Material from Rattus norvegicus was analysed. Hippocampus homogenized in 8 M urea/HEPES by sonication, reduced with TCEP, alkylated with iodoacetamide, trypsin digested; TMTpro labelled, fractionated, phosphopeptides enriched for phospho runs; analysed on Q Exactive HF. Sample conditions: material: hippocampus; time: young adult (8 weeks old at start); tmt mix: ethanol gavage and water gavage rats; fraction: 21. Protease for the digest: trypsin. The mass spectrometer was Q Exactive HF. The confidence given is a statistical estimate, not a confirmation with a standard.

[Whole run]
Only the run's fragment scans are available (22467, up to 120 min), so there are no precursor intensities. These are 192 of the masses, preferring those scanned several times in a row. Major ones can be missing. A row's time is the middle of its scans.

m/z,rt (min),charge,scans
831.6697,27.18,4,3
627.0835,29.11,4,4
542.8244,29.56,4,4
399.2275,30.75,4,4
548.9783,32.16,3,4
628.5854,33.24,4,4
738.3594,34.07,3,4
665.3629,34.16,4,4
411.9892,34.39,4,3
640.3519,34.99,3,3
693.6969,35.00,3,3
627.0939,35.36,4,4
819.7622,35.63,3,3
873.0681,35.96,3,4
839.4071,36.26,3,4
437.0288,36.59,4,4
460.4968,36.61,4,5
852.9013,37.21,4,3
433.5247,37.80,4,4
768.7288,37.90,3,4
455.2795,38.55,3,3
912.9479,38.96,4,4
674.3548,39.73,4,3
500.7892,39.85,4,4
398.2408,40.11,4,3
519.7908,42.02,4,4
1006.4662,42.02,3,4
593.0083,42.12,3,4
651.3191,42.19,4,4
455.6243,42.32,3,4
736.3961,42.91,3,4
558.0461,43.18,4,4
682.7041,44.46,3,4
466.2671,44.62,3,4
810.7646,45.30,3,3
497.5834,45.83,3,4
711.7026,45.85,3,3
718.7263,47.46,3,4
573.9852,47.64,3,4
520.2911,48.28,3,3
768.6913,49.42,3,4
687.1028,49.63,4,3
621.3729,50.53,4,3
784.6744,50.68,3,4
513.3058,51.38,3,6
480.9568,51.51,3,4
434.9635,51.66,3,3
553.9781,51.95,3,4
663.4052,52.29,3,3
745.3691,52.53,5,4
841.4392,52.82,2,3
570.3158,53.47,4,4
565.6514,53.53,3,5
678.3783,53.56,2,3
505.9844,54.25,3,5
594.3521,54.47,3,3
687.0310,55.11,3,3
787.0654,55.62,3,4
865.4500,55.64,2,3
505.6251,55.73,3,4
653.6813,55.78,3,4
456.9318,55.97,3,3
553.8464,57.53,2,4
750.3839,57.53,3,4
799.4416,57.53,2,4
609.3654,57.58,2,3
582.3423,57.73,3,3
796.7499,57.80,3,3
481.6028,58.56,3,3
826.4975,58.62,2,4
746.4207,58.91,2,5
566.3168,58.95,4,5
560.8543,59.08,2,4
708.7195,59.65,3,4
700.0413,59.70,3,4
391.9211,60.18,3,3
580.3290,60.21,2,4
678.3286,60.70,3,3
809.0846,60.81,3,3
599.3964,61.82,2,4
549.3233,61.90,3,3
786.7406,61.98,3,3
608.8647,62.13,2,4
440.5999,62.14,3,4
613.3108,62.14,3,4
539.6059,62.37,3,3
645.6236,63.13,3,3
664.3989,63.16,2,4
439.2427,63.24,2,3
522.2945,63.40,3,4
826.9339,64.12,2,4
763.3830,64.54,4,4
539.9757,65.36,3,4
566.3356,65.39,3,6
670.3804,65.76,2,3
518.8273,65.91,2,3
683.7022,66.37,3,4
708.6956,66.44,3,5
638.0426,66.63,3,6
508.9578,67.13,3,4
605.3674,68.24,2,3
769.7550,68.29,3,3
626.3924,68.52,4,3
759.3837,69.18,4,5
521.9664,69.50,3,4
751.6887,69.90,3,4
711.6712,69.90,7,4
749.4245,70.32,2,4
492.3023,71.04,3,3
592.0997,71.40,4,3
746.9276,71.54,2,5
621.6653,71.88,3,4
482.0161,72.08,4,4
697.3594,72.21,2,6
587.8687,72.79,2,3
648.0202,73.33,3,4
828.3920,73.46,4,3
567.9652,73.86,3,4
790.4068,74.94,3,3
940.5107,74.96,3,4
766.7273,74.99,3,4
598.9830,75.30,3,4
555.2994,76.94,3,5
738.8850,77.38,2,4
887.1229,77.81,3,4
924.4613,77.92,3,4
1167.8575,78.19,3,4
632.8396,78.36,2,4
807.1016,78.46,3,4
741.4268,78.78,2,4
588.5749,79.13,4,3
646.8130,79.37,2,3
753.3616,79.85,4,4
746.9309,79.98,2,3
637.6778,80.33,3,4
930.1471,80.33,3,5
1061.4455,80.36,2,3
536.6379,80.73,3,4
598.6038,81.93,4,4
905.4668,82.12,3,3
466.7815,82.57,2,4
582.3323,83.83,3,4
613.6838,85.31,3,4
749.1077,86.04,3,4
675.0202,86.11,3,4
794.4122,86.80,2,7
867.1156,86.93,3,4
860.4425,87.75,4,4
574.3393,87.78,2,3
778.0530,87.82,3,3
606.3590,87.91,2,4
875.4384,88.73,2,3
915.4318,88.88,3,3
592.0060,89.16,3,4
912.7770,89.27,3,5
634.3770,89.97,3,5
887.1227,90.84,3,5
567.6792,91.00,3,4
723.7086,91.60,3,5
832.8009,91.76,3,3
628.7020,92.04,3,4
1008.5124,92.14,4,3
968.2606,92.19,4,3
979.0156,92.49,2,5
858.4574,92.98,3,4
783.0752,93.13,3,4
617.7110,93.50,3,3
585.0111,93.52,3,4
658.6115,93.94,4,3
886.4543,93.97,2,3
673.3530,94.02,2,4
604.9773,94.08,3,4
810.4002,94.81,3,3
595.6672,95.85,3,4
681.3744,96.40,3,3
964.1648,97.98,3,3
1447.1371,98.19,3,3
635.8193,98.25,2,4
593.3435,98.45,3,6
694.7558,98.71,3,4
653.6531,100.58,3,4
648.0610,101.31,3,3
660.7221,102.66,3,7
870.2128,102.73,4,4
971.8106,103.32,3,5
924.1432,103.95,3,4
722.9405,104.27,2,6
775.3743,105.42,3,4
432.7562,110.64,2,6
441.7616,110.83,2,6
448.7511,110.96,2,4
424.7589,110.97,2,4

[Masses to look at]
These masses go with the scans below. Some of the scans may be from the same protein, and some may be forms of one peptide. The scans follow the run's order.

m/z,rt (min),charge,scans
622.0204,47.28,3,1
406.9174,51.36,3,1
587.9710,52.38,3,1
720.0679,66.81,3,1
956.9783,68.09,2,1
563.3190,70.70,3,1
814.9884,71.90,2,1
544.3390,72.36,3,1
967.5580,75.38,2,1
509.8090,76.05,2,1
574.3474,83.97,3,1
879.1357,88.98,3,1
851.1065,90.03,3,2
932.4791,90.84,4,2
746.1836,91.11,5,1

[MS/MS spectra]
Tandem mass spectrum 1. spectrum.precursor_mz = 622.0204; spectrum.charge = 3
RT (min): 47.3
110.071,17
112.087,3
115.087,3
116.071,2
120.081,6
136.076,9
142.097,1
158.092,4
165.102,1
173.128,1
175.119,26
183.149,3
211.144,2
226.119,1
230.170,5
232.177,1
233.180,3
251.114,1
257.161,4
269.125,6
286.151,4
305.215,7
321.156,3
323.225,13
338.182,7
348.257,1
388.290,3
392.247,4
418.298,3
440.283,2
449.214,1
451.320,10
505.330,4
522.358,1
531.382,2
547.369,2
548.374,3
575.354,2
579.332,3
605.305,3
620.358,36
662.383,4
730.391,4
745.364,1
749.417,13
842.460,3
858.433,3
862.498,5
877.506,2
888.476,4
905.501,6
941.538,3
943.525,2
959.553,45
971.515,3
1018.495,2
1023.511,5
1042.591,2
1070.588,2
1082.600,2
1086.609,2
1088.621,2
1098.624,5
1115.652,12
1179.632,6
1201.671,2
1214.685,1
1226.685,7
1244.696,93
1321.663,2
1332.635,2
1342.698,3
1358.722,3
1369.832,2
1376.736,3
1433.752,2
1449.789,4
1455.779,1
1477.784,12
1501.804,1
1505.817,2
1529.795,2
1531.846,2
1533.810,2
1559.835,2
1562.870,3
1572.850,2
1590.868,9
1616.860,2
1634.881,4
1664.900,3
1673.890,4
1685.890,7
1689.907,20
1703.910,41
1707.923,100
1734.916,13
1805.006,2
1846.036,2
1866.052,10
Fragment annotation: y1 +R at 175.119 | y5 at 575.354 | y6 +S at 662.383 | y7 +S at 749.417 | y8 +L at 862.498 | y9 +P at 959.553 | y11 +ER at 1244.696 | b1 +(tmtpro)-S at 392.247 | b2 +I at 505.330 | b3 +D at 620.358 | b5 +ER at 905.501 | b10 at 1376.736 | b11 +T at 1477.784 | b12 +L at 1590.868 | y1-NH3 at 158.092 | y2-NH3 at 257.161 | y9-H2O at 941.538 | y11-H2O at 1226.685 | y12-NH3 at 1342.698 | y13-NH3 at 1455.779 | b5-NH3 at 888.476 | b10-H2O at 1358.722 | b11-H2O++ at 730.391 | b12-H2O at 1572.850 | a5 at 877.506 | a11 at 1449.789 | a12 at 1562.870 | internal PL-CO at 183.149 | internal PL at 211.144 | internal ER at 286.151 | R-NH3 immonium at 112.087 | cleaved tag at 305.215
Candidate sequences:
  (tmtpro)-SIDERPLSSSTLVR - secure, 99%
Source protein: Heat shock transcription factor 1 (Hsf1, A0A8I5Y5J6)

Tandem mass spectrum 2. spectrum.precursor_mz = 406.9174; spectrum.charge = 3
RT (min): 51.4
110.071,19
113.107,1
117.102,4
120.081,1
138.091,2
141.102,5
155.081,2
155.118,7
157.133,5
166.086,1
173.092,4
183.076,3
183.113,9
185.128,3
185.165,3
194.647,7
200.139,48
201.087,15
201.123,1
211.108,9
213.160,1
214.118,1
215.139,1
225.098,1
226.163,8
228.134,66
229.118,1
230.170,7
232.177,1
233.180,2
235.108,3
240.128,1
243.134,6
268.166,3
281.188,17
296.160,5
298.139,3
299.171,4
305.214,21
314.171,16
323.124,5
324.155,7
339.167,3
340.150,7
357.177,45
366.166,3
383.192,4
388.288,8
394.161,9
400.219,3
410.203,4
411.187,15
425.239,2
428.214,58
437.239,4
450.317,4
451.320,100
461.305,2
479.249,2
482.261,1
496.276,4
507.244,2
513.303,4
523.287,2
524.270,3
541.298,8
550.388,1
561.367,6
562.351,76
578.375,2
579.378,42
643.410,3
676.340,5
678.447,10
Fragment annotation: y1 +K(tmtpro) at 451.320 | y1++ at 226.163 | y2 +Q at 579.378 | y3 +V at 678.447 | b2 +NL at 228.134 | b3 +E at 357.177 | b4 +A at 428.214 | b5 +I at 541.298 | y2-H2O at 561.367 | y2-NH3 at 562.351 | b2-NH3 at 211.108 | b3-H2O at 339.167 | b3-NH3 at 340.150 | b4-H2O at 410.203 | b4-NH3 at 411.187 | b5-H2O at 523.287 | b5-NH3 at 524.270 | a2 at 200.139 | a4 at 400.219 | a5 at 513.303 | internal AI-CO at 157.133 | internal EA-CO at 173.092 | internal EA-H2O at 183.076 | internal AI at 185.128 | internal IV-CO at 185.165 | internal EA at 201.087 | internal IV at 213.160 | internal LE-CO at 215.139 | internal LE at 243.134 | internal LEA-H2O at 296.160 | internal LEA at 314.171 | cleaved tag at 305.214
Candidate sequences:
  NLEAIVQK(tmtpro) - secure, 99%
Source protein: NADP-dependent malic enzyme (Me1, P13697)

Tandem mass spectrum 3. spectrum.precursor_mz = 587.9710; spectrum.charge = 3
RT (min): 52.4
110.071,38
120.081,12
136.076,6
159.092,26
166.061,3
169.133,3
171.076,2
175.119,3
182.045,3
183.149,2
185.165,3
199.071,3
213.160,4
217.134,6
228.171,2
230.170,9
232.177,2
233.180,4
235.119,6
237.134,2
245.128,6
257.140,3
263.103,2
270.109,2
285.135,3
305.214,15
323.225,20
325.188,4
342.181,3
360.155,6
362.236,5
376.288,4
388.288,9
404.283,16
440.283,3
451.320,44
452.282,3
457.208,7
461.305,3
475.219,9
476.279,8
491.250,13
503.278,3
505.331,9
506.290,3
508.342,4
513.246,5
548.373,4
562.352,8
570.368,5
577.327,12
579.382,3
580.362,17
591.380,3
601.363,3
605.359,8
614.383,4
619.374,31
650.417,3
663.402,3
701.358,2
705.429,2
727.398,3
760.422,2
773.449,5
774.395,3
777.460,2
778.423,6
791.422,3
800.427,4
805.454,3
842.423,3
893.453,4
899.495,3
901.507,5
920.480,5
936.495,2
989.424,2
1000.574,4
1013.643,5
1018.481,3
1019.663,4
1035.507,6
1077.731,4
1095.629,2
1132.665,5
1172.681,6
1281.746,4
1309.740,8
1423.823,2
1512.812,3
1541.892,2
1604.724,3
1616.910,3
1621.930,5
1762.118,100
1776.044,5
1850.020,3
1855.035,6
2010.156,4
Fragment annotation: y1 +K(tmtpro) at 451.320 | y2 +E at 580.362 | y3 +M(ox) at 727.398 | y4 +D at 842.423 | b1 +(tmtpro)-V at 404.283 | b2 +T at 505.331 | b3 +N at 619.374 | b4 +W at 805.454 | b5 +D at 920.480 | b6 +D at 1035.507 | y2-H2O at 562.352 | y3-CH4SO at 663.402 | y4-CH4SO at 778.423 | y5-CH4SO at 893.453 | b3-H2O at 601.363 | b6-NH3 at 1018.481 | a1 at 376.288 | a3 at 591.380 | a4 at 777.460 | W immonium at 159.092 | cleaved tag at 305.214
Candidate sequences:
  (tmtpro)-VTNWDDM(ox)EK(tmtpro) - secure, 99%
Source protein: Actin, cytoplasmic 2 (Actg1, P63259) (or a close relative)

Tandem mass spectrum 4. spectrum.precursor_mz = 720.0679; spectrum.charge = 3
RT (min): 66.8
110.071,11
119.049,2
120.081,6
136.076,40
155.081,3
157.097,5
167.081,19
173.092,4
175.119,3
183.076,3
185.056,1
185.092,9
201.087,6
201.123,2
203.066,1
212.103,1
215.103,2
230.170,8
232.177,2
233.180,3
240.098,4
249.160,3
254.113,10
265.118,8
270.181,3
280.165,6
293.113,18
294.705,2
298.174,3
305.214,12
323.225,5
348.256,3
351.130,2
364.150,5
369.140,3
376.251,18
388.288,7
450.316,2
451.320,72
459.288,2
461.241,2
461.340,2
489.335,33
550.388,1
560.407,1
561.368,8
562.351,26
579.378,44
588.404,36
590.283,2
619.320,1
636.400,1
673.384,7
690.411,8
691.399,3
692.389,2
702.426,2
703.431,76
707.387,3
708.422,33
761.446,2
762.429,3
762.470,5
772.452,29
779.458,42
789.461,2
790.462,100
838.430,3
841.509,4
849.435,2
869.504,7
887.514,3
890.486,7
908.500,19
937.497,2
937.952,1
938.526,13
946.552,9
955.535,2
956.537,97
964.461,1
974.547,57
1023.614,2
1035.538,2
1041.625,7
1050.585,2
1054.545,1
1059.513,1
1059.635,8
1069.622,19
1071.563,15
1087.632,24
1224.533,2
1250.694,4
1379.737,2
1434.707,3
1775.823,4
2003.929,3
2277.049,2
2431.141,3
Fragment annotation: y1 +K(tmtpro) at 451.320 | y2 +Q at 579.378 | y3 +E at 708.422 | y4 +A at 779.458 | y5 +E at 908.500 | y6 +Y at 1071.563 | b1 +(tmtpro)-A at 376.251 | b2 +I at 489.335 | b3 +V at 588.404 | b4 +D at 703.431 | b5 +S at 790.462 | b6 +P at 887.514 | b7 +S at 974.547 | b8 +I at 1087.632 | b9 +Y at 1250.694 | b10 +E at 1379.737 | y2-H2O at 561.368 | y2-NH3 at 562.351 | y3-H2O at 690.411 | y3-NH3 at 691.399 | y4-H2O at 761.446 | y4-NH3 at 762.429 | y5-H2O at 890.486 | y6-NH3 at 1054.545 | b5-H2O at 772.452 | b6-H2O at 869.504 | b7-H2O at 956.537 | b8-H2O at 1069.622 | a1 at 348.256 | a2 at 461.340 | a3 at 560.407 | a5 at 762.470 | a7 at 946.552 | a8 at 1059.635 | internal SP-CO at 157.097 | internal SP-H2O at 167.081 | internal EA-CO at 173.092 | internal EA-H2O at 183.076 | internal DS-H2O at 185.056 | internal SP at 185.092 | internal EA at 201.087 | internal SI at 201.123 | internal DS at 203.066 | internal VD at 215.103 | internal YE-CO at 265.118 | internal PSI-H2O at 280.165 | internal YE at 293.113 | internal PSI at 298.174 | internal YEA at 364.150 | internal PSIY at 461.241 | internal PSIYE at 590.283 | Y immonium at 136.076 | cleaved tag at 305.214
Candidate sequences:
  (tmtpro)-AIVDSPSIYEAEQK(tmtpro) - secure, 99%
Source protein: Adhesion G protein-coupled receptor L2 (Adgrl2, O88923)

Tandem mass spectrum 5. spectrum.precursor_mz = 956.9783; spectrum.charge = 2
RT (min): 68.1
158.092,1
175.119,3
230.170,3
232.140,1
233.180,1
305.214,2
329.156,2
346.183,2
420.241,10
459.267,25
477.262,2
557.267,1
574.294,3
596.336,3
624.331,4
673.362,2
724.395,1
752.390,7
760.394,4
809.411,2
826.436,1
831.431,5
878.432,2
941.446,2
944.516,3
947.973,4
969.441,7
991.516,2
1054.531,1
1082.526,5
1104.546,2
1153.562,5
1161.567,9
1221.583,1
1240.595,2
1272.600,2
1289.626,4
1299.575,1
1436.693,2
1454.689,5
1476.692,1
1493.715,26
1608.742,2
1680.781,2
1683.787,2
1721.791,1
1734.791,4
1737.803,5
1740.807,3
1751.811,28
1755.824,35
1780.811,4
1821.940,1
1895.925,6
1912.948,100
Fragment annotation: y1 +R at 175.119 | y2 +G at 232.140 | y3 +N at 346.183 | y4 +L at 459.267 | y5 +D at 574.294 | y6 +V at 673.362 | y7 +S at 760.394 | y8 +A at 831.431 | y9 +L at 944.516 | y10 +C(cam) at 1104.546 | y11 +G at 1161.567 | y12 +Q at 1289.626 | y13 +F at 1436.693 | y14 +G at 1493.715 | b1 +(tmtpro)-D at 420.241 | b2 +G at 477.262 | b3 +F at 624.331 | b4 +Q at 752.390 | b5 +G at 809.411 | b6 +C(cam) at 969.441 | b7 +L at 1082.526 | b8 +A at 1153.562 | b9 +S at 1240.595 | b11 +VD at 1454.689 | y1-NH3 at 158.092 | y3-NH3 at 329.156 | y5-NH3 at 557.267 | y12-NH3 at 1272.600 | y14-NH3 at 1476.692 | a3 at 596.336 | a4 at 724.395 | a6 at 941.446 | a7 at 1054.531 | parent-H2O++ at 947.973 | parent at 1912.948 | cleaved tag at 305.214
Candidate sequences:
  (tmtpro)-DGFQGC(cam)LASVDLNGR - secure, 99%
Source protein: Neurexin-3 (Nrxn3, Q07310) (or a close relative)

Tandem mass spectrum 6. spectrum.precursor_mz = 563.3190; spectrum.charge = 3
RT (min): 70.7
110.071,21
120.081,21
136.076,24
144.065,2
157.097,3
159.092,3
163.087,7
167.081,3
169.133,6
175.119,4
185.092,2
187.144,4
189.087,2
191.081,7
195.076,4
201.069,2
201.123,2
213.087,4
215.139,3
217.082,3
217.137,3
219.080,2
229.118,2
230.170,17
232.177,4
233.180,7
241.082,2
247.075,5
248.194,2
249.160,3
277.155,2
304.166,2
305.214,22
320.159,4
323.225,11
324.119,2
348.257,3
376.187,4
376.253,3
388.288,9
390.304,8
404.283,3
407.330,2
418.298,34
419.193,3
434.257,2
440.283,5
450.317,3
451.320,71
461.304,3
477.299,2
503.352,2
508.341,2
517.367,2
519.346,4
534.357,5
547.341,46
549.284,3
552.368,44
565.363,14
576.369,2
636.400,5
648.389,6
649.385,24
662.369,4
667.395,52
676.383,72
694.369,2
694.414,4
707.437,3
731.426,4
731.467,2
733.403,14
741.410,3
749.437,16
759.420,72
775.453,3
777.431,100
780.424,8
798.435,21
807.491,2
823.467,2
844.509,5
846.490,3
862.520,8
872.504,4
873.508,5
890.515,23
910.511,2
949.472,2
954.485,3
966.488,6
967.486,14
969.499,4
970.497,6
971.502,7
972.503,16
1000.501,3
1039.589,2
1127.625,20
Fragment annotation: y1 +K(tmtpro) at 451.320 | y2 +T at 552.368 | y3 +D at 667.395 | y4 +M at 798.435 | b1 +(tmtpro)-L at 418.298 | b2 +E at 547.341 | b3 +E at 676.383 | b4 +T at 777.431 | b5 +L at 890.515 | y2-H2O at 534.357 | y3-H2O at 649.385 | y4-H2O at 780.424 | b4-H2O at 759.420 | b5-H2O at 872.504 | a1 at 390.304 | a2 at 519.346 | a3 at 648.389 | a4 at 749.437 | a5 at 862.520 | internal TL-CO at 187.144 | internal DT-CO at 189.087 | internal TL at 215.139 | internal DT at 217.082 | internal MD-CO at 219.080 | internal MD at 247.075 | cleaved tag at 305.214
Candidate sequences:
  (tmtpro)-LEETLMDTK(tmtpro) - secure, 99%
Source protein: Ephrin type-B receptor 3 (Ephb3, A6JS76)

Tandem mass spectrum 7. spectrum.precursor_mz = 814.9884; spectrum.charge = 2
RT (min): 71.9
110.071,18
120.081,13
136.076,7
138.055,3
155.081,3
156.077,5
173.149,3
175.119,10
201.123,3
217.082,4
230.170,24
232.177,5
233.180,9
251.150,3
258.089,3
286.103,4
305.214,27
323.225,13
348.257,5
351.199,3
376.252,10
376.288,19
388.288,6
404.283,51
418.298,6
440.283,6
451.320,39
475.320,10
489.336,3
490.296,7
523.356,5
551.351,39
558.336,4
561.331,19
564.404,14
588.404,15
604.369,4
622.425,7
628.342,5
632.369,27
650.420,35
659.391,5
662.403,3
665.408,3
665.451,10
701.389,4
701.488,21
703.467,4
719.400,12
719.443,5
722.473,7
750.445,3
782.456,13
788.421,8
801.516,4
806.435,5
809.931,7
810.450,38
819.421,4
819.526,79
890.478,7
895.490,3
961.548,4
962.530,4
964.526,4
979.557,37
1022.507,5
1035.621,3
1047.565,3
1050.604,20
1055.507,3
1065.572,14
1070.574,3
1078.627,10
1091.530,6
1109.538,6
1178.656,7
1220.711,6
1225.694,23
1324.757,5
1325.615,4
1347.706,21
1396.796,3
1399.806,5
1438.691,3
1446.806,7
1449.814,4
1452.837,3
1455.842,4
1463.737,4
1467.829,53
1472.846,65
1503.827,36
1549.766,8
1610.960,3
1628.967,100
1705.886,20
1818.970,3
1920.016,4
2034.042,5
Fragment annotation: y1 +K(tmtpro) at 451.320 | y2 +L at 564.404 | y3 +T at 665.451 | y4 +G at 722.473 | y5 +P at 819.526 | y6 +C(cam) at 979.557 | y7 +V at 1078.627 | y8 +F at 1225.694 | b1 +(tmtpro)-V at 404.283 | b2 +F at 551.351 | b3 +V at 650.420 | b4 +C(cam) at 810.450 | b6 +PG at 964.526 | b7 +T at 1065.572 | b8 +L at 1178.656 | y5-H2O at 801.516 | y6-H2O at 961.548 | y6-NH3 at 962.530 | b7-H2O at 1047.565 | a1 at 376.288 | a2 at 523.356 | a3 at 622.425 | a4 at 782.456 | parent at 1628.967 | F immonium at 120.081 | cleaved tag at 305.214
Candidate sequences:
  (tmtpro)-VFVC(cam)PGTLK(tmtpro) - secure, 99%
Source protein: Adhesion G protein-coupled receptor L2 (Adgrl2, O88923)

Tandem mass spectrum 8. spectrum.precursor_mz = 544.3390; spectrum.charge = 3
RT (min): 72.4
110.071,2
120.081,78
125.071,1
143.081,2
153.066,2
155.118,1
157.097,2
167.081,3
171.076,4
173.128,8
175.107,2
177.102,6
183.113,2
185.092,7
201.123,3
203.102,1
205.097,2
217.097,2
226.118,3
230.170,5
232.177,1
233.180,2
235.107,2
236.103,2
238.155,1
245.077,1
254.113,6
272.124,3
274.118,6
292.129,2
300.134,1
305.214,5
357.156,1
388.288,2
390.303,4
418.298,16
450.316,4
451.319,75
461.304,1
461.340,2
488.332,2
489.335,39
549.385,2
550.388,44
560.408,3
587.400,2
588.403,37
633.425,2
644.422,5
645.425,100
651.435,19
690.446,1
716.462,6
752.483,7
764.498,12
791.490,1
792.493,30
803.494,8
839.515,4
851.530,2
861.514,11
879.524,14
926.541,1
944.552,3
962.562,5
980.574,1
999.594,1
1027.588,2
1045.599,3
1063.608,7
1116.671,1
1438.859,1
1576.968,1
Fragment annotation: y1 +K(tmtpro) at 451.319 | y2 +V at 550.388 | y3 +T at 651.435 | y4 +T at 752.483 | y5 +S at 839.515 | b1 +(tmtpro)-L at 418.298 | b2 +A at 489.335 | b3 +V at 588.403 | b4 +G at 645.425 | b5 +F at 792.493 | b6 +S at 879.524 | b7 +T at 980.574 | y3-H2O at 633.425 | b6-H2O at 861.514 | b7-H2O at 962.562 | b8-H2O at 1063.608 | a1 at 390.303 | a2 at 461.340 | a3 at 560.408 | a5 at 764.498 | a6 at 851.530 | internal VG at 157.097 | internal TV-CO at 173.128 | internal TT-CO at 175.107 | internal GF-CO at 177.102 | internal TV-H2O at 183.113 | internal TT-H2O at 185.092 | internal TV at 201.123 | internal TT at 203.102 | internal GF at 205.097 | internal FS-H2O at 217.097 | internal FS at 235.107 | internal GFS-H2O at 274.118 | internal GFS at 292.129 | F immonium at 120.081 | cleaved tag at 305.214
Candidate sequences:
  (tmtpro)-LAVGFSTTVK(tmtpro) - secure, 99%
Source protein: Neurexin-3 (Nrxn3, Q07310)

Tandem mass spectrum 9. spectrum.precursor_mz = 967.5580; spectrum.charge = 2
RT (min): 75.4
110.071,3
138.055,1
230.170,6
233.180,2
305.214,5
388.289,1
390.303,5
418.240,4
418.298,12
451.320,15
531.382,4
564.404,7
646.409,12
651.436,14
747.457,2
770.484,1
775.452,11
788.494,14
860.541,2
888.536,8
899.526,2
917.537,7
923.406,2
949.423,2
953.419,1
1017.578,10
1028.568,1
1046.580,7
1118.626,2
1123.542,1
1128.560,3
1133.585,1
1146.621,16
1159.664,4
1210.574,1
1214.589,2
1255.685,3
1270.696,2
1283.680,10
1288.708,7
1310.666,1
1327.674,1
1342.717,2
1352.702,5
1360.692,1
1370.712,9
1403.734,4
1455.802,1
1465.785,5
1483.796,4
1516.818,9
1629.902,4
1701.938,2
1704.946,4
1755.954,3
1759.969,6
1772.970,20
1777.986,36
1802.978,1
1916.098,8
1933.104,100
Fragment annotation: y1 +K(tmtpro) at 451.320 | y2 +I at 564.404 | y3 +S at 651.436 | y4 +H at 788.494 | y5 +E at 917.537 | y6 +E at 1046.580 | y7 +I at 1159.664 | y8 +E at 1288.708 | y9 +D at 1403.734 | y10 +L at 1516.818 | b1 +(tmtpro)-I at 418.298 | b2 +L at 531.382 | b3 +D at 646.409 | b4 +E at 775.452 | b5 +I at 888.536 | b6 +E at 1017.578 | b7 +E at 1146.621 | b8 +H at 1283.680 | b9 +S at 1370.712 | b10 +I at 1483.796 | y4-H2O at 770.484 | y5-H2O at 899.526 | y6-H2O at 1028.568 | y8-H2O at 1270.696 | b9-H2O at 1352.702 | b10-H2O at 1465.785 | a1 at 390.303 | a4 at 747.457 | a5 at 860.541 | a7 at 1118.626 | a8 at 1255.685 | a9 at 1342.717 | a10 at 1455.802 | H immonium at 110.071 | cleaved tag at 305.214
Candidate sequences:
  (tmtpro)-ILDEIEEHSIK(tmtpro) - secure, 99%
Source protein: Septin-2 (Septin2, Q91Y81)

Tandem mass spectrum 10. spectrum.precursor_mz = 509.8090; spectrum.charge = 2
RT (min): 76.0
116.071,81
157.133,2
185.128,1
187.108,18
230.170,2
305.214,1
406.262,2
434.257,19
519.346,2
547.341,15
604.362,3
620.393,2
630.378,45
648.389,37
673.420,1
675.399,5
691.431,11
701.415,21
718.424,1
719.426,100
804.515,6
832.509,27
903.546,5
Fragment annotation: y1 +P at 116.071 | y2 +A at 187.108 | b1 +(tmtpro)-E at 434.257 | b2 +I at 547.341 | b3 +T at 648.389 | b4 +A at 719.426 | b5 +L at 832.509 | b6 +A at 903.546 | b3-H2O at 630.378 | b4-H2O at 701.415 | a1 at 406.262 | a2 at 519.346 | a3 at 620.393 | a4 at 691.431 | a5 at 804.515 | internal AL-CO at 157.133 | internal AL at 185.128 | cleaved tag at 305.214
Candidate sequences:
  (tmtpro)-EITALAP - secure, 99%
Source protein: Actin, cytoplasmic 2 (Actg1, P63259) (or a close relative)

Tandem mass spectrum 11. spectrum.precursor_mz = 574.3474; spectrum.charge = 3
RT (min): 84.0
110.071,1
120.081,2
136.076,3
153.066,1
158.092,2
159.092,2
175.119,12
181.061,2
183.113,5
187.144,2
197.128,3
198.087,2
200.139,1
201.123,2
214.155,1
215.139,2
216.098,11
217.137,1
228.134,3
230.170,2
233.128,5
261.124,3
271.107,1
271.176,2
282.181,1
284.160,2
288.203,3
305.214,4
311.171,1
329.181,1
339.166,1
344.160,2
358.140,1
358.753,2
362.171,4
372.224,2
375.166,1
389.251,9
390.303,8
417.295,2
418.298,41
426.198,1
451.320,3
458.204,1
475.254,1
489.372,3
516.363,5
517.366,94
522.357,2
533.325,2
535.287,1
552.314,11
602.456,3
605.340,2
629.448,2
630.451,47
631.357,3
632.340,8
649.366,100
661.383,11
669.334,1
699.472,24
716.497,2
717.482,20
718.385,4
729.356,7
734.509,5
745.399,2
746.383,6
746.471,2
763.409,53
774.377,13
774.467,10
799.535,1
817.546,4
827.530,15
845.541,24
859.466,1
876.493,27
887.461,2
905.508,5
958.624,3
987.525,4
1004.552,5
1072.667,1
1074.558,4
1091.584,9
Fragment annotation: y1 +R at 175.119 | y2 +L at 288.203 | y3 +T at 389.251 | y4 +Y at 552.314 | y5 +P at 649.366 | y6 +N at 763.409 | y7 +L at 876.493 | y8 +Q at 1004.552 | y9 +S at 1091.584 | b1 +(tmtpro)-I at 418.298 | b2 +V at 517.366 | b3 +I at 630.451 | b4 +S at 717.482 | b5 +Q at 845.541 | b6 +L at 958.624 | b7 +N at 1072.667 | y1-NH3 at 158.092 | y2-NH3 at 271.176 | y3-NH3 at 372.224 | y4-NH3 at 535.287 | y5-H2O at 631.357 | y5-NH3 at 632.340 | y6-H2O at 745.399 | y6-NH3 at 746.383 | y7-NH3 at 859.466 | y8-NH3 at 987.525 | y9-NH3 at 1074.558 | b4-H2O at 699.472 | b5-H2O at 827.530 | a1 at 390.303 | a2 at 489.372 | a3 at 602.456 | a5 at 817.546 | internal IS-H2O at 183.113 | internal TL-CO at 187.144 | internal TL-H2O at 197.128 | internal SQ-H2O at 198.087 | internal LN-CO at 200.139 | internal IS at 201.123 | internal TL at 215.139 | internal SQ at 216.098 | internal LN at 228.134 | internal PY-CO at 233.128 | internal PY at 261.124 | internal ISQ-H2O at 311.171 | internal ISQ at 329.181 | internal PYT-H2O at 344.160 | internal PYT at 362.171 | internal NPY at 375.166 | internal PYTL at 475.254 | Y immonium at 136.076 | cleaved tag at 305.214
Candidate sequences:
  (tmtpro)-IVISQLNPYTLR - secure, 99%
Source protein: Adhesion G protein-coupled receptor L2 (Adgrl2, O88923) (or a close relative)

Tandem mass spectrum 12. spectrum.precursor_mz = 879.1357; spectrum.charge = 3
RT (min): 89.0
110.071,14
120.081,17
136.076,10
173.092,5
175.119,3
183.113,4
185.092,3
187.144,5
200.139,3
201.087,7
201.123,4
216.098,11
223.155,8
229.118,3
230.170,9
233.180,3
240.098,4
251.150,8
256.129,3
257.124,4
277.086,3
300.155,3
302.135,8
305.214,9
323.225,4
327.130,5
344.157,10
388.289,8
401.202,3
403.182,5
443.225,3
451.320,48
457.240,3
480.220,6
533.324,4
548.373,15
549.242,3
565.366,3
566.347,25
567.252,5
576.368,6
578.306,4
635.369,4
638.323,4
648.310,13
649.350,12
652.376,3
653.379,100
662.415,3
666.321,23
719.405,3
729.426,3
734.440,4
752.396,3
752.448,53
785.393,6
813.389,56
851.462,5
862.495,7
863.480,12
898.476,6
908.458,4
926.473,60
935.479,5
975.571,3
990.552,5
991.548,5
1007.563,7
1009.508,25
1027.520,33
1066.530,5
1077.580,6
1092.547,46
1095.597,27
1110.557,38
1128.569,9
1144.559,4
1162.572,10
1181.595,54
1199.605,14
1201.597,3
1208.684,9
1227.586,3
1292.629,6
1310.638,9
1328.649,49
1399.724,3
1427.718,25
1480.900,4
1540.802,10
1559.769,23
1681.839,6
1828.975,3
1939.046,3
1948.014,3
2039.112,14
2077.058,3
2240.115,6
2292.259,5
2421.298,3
Fragment annotation: y1 +K(tmtpro) at 451.320 | y2 +D at 566.347 | y3 +S at 653.379 | y4 +V at 752.448 | y7 +SQQ at 1095.597 | y8 +I at 1208.684 | b2 +HI at 251.150 | b4 +ND at 480.220 | b5 +S at 567.252 | b6 +V at 666.321 | b7 +F at 813.389 | b8 +L at 926.473 | b9 +T at 1027.520 | b10 +T at 1128.569 | b11 +A at 1199.605 | b12 +E at 1328.649 | b13 +V at 1427.718 | b14 +I at 1540.802 | y3-H2O at 635.369 | y4-H2O at 734.440 | y5-H2O at 862.495 | y5-NH3 at 863.480 | y6-H2O at 990.552 | y7-H2O at 1077.580 | b5-H2O at 549.242 | b6-H2O at 648.310 | b8-H2O at 908.458 | b9-H2O at 1009.508 | b10-H2O at 1110.557 | b11-H2O at 1181.595 | b12-H2O at 1310.638 | a2 at 223.155 | a6 at 638.323 | a7 at 785.393 | a8 at 898.476 | a13 at 1399.724 | internal TA at 173.092 | internal IS-H2O at 183.113 | internal AE at 201.087 | internal IS at 201.123 | internal SQ at 216.098 | internal EV at 229.118 | internal QQ at 257.124 | internal AEV at 300.155 | internal DSV at 302.135 | internal SQQ at 344.157 | internal TAEV at 401.202 | internal TTAE at 403.182 | internal SQQV at 443.225 | internal ISQQ at 457.240 | H immonium at 110.071 | F immonium at 120.081 | cleaved tag at 305.214 | y6-H2O isotope at 991.548
Candidate sequences:
  HINDSVFLTTAEVISQQVSDK(tmtpro) - secure, 99%
Source protein: NADP-dependent malic enzyme (Me1, P13697)

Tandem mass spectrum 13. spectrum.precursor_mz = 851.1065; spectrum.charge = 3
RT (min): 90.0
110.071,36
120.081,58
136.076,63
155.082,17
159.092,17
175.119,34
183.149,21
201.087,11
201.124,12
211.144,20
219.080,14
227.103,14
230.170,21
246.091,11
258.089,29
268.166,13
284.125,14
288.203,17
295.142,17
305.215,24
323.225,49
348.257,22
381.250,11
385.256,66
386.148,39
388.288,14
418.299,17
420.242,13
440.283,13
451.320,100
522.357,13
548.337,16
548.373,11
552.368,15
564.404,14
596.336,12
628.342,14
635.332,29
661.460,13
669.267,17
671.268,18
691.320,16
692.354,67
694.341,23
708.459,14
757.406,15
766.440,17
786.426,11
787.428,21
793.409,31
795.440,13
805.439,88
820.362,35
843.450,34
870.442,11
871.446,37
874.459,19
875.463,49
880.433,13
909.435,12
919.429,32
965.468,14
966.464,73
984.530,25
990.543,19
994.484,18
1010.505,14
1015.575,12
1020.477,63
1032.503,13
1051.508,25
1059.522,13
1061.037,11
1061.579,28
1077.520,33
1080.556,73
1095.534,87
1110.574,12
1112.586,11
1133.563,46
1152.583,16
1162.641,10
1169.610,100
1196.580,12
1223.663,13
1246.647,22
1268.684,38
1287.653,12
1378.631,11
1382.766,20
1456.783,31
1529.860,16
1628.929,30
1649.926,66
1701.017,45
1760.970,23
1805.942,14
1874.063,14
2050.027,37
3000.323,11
Fragment annotation: y1 +R at 175.119 | y5 at 691.320 | y6 +E at 820.362 | y7 +V at 919.429 | y8 +T at 1020.477 | y9 +L at 1133.563 | y10 +L at 1246.647 | y12 +PL at 1456.783 | b3 +(tmtpro)-MEE at 694.341 | b4 +V at 793.409 | b5 +S at 880.433 | b6 +N at 994.484 | b7 +T at 1095.534 | y15-NH3++ at 871.446 | b7-H2O at 1077.520 | b9-H2O at 1287.653 | cleaved tag at 305.215
Candidate sequences:
  (tmtpro)-MEEVSNTPLLLTVEVQEC(cam)R - secure, 99%
Source protein: Testis expressed 2 (Tex2, G3V9L1)

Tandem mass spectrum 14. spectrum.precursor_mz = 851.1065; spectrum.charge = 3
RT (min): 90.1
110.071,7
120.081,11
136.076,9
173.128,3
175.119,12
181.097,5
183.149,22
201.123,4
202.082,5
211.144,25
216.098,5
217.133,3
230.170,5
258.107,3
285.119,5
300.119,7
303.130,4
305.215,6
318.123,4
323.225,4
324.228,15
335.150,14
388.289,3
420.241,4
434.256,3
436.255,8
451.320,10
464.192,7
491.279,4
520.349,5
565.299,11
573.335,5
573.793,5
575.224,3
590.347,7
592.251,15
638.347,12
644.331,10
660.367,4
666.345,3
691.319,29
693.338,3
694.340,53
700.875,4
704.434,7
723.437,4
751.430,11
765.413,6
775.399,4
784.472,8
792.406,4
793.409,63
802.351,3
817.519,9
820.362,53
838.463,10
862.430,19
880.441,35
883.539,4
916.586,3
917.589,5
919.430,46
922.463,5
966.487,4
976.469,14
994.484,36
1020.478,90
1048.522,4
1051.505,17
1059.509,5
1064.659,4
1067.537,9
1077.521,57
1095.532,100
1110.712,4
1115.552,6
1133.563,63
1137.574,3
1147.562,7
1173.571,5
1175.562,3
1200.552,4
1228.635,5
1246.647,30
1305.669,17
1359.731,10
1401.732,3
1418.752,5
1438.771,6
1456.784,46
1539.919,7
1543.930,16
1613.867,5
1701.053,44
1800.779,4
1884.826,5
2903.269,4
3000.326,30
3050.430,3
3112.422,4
Same precursor as scan 13 and at about the same time. Recurring here: scan 13's y1, y5, y6, y7, y8, y9, y10 and y12.
Fragment annotation: y1 +R at 175.119 | y2 +C(cam) at 335.150 | y3 +E at 464.192 | y4 +Q at 592.251 | y5 +V at 691.319 | y6 +E at 820.362 | y7 +V at 919.430 | y8 +T at 1020.478 | y9 +L at 1133.563 | y10 +L at 1246.647 | y11 +L at 1359.731 | y12 +P at 1456.784 | b1 +(tmtpro)-M at 436.255 | b2 +E at 565.299 | b3 +E at 694.340 | b4 +V at 793.409 | b5 +S at 880.441 | b6 +N at 994.484 | b7 +T at 1095.532 | b9 +PL at 1305.669 | b10 +L at 1418.752 | y2-NH3 at 318.123 | y4-NH3 at 575.224 | y6-H2O at 802.351 | y9-H2O at 1115.552 | y10-H2O at 1228.635 | y12-H2O at 1438.771 | b4-H2O at 775.399 | b5-H2O at 862.430 | b6-H2O at 976.469 | b7-H2O at 1077.521 | b8-NH3 at 1175.562 | b10-NH3 at 1401.732 | a3 at 666.345 | a4 at 765.413 | a6 at 966.487 | a7 at 1067.537 | internal TV-CO at 173.128 | internal PL-CO at 183.149 | internal TV at 201.123 | internal SN at 202.082 | internal PL at 211.144 | internal NT at 216.098 | internal QE at 258.107 | internal SNT-H2O at 285.119 | internal SNT at 303.130 | internal PLL at 324.228 | cleaved tag at 305.215
Candidate sequences:
  (tmtpro)-MEEVSNTPLLLTVEVQEC(cam)R - secure, 99%
Source protein: Testis expressed 2 (Tex2, G3V9L1)

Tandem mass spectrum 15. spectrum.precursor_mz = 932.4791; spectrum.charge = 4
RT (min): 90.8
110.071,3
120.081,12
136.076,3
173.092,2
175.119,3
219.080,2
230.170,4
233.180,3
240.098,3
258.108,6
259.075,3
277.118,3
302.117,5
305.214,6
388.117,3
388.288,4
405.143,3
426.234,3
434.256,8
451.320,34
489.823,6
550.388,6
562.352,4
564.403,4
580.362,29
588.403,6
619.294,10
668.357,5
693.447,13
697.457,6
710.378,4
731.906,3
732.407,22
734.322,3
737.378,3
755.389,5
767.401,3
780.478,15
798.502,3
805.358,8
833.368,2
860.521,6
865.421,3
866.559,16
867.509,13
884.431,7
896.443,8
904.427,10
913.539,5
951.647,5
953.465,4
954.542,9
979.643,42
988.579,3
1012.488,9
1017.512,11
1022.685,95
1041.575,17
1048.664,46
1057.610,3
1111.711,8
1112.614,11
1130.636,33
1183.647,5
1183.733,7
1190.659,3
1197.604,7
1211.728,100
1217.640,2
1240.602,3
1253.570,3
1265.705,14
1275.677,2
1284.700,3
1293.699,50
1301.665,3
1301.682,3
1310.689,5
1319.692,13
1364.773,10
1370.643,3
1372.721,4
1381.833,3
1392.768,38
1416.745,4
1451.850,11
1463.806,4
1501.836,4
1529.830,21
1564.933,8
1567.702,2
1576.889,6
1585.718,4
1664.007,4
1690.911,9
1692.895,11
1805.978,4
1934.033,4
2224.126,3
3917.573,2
Fragment annotation: y1 +K(tmtpro) at 451.320 | y2 +E at 580.362 | y3 +L at 693.447 | y4 +S at 780.478 | y5 +S at 867.509 | y6 +S at 954.542 | y7 +S at 1041.575 | y8 +A at 1112.614 | y9 +A at 1183.647 | y10 +T at 1284.700 | b1 +(tmtpro)-E at 434.256 | b2 +K(tmtpro) at 866.559 | b3 +L at 979.643 | b4 +C(triox) at 1130.636 | b5 +Y at 1293.699 | b6 +V at 1392.768 | b7 +A at 1463.806 | b7++ at 732.407 | b8 +L at 1576.889 | y2-H2O at 562.352 | a3 at 951.647 | a5 at 1265.705 | a6 at 1364.773 | internal QEM(ox) at 405.143 | F immonium at 120.081 | Y immonium at 136.076 | cleaved tag at 305.214
Candidate sequences:
  (tmtpro)-EK(tmtpro)LC(triox)YVALDFEQEM(ox)ATAASSSSLEK(tmtpro) - probable, 90%
Source protein: Actin, cytoplasmic 2 (Actg1, P63259) (or a close relative)

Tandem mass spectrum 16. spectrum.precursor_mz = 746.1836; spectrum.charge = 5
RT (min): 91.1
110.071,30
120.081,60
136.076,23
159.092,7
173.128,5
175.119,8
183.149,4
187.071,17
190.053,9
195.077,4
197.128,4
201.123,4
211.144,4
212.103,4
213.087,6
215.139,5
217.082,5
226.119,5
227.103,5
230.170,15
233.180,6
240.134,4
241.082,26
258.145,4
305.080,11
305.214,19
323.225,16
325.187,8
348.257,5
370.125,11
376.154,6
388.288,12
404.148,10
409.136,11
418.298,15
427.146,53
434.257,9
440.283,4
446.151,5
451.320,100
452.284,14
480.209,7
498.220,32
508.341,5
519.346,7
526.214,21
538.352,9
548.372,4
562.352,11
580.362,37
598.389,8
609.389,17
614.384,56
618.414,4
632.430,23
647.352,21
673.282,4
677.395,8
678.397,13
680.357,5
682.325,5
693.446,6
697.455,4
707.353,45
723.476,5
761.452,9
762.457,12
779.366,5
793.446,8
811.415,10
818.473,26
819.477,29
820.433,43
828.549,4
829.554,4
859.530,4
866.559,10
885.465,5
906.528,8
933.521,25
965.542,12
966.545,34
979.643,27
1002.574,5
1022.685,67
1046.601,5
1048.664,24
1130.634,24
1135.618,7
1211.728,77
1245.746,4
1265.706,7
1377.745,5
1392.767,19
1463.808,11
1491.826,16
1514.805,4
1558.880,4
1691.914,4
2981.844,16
Fragment annotation: y1 +K(tmtpro) at 451.320 | y2 +E at 580.362 | y3 +L at 693.446 | b1 +(tmtpro)-E at 434.257 | b2 +K(tmtpro) at 866.559 | b3 +L at 979.643 | b4 +C(triox) at 1130.634 | b5++ +Y at 647.352 | b6 +V at 1392.767 | b7 +A at 1463.808 | b9 +LD at 1691.914 | y2-H2O at 562.352 | b8-H2O at 1558.880 | F immonium at 120.081 | Y immonium at 136.076 | cleaved tag at 305.214
Candidate sequences:
  (tmtpro)-EK(tmtpro)LC(triox)YVALDFEQEM(ox)ATAASSSSLEK(tmtpro) - uncertain, 40%
Source protein: Actin, cytoplasmic 2 (Actg1, P63259) (or a close relative), if the peptide is right

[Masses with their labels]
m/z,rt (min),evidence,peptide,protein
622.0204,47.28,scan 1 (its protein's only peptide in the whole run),(tmtpro)-SIDERPLSSSTLVR,Hsf1 (rests on one peptide)
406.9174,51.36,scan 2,NLEAIVQK(tmtpro),Me1
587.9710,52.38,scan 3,(tmtpro)-VTNWDDM(ox)EK(tmtpro),Actg1 (or a close relative)
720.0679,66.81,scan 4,(tmtpro)-AIVDSPSIYEAEQK(tmtpro),Adgrl2
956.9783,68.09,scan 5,(tmtpro)-DGFQGC(cam)LASVDLNGR,Nrxn3 (or a close relative)
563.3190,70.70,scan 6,(tmtpro)-LEETLMDTK(tmtpro),Ephb3
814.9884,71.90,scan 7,(tmtpro)-VFVC(cam)PGTLK(tmtpro),Adgrl2
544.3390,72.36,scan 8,(tmtpro)-LAVGFSTTVK(tmtpro),Nrxn3
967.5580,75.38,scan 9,(tmtpro)-ILDEIEEHSIK(tmtpro),Septin2
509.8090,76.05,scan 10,(tmtpro)-EITALAP,Actg1 (or a close relative)
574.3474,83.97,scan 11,(tmtpro)-IVISQLNPYTLR,Adgrl2 (or a close relative)
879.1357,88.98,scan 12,HINDSVFLTTAEVISQQVSDK(tmtpro),Me1
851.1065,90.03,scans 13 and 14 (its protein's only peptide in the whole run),(tmtpro)-MEEVSNTPLLLTVEVQEC(cam)R,Tex2 (rests on one peptide)
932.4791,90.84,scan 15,(tmtpro)-EK(tmtpro)LC(triox)YVALDFEQEM(ox)ATAASSSSLEK(tmtpro),Actg1 (or a close relative)
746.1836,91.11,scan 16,(tmtpro)-EK(tmtpro)LC(triox)YVALDFEQEM(ox)ATAASSSSLEK(tmtpro) (only a guess),"Actg1 (or a close relative), if the peptide is right"

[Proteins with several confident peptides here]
- Scans 2 and 12: 2 peptides of NADP-dependent malic enzyme (Me1, P13697). These scans cover residues 363-370 and 472-492 of its 572 residues.
- Scans 3, 10 and 15: 3 peptides of Actin, cytoplasmic 2 (Actg1, P63259). These scans cover residues 76-84, 214-238 and 316-322 of its 375 residues. Each could also come from a close relative. Scan 16 may belong here too.
- Scans 4, 7 and 11: 3 peptides of Adhesion G protein-coupled receptor L2 (Adgrl2, O88923). These scans cover residues 137-159 and 290-301 of its 1487 residues. 1 of the peptides could also come from a close relative.
- Scans 5 and 8: 2 peptides of Neurexin-3 (Nrxn3, Q07310). These scans cover residues 1017-1031 and 1122-1131 of its 1578 residues. 1 of the peptides could also come from a close relative.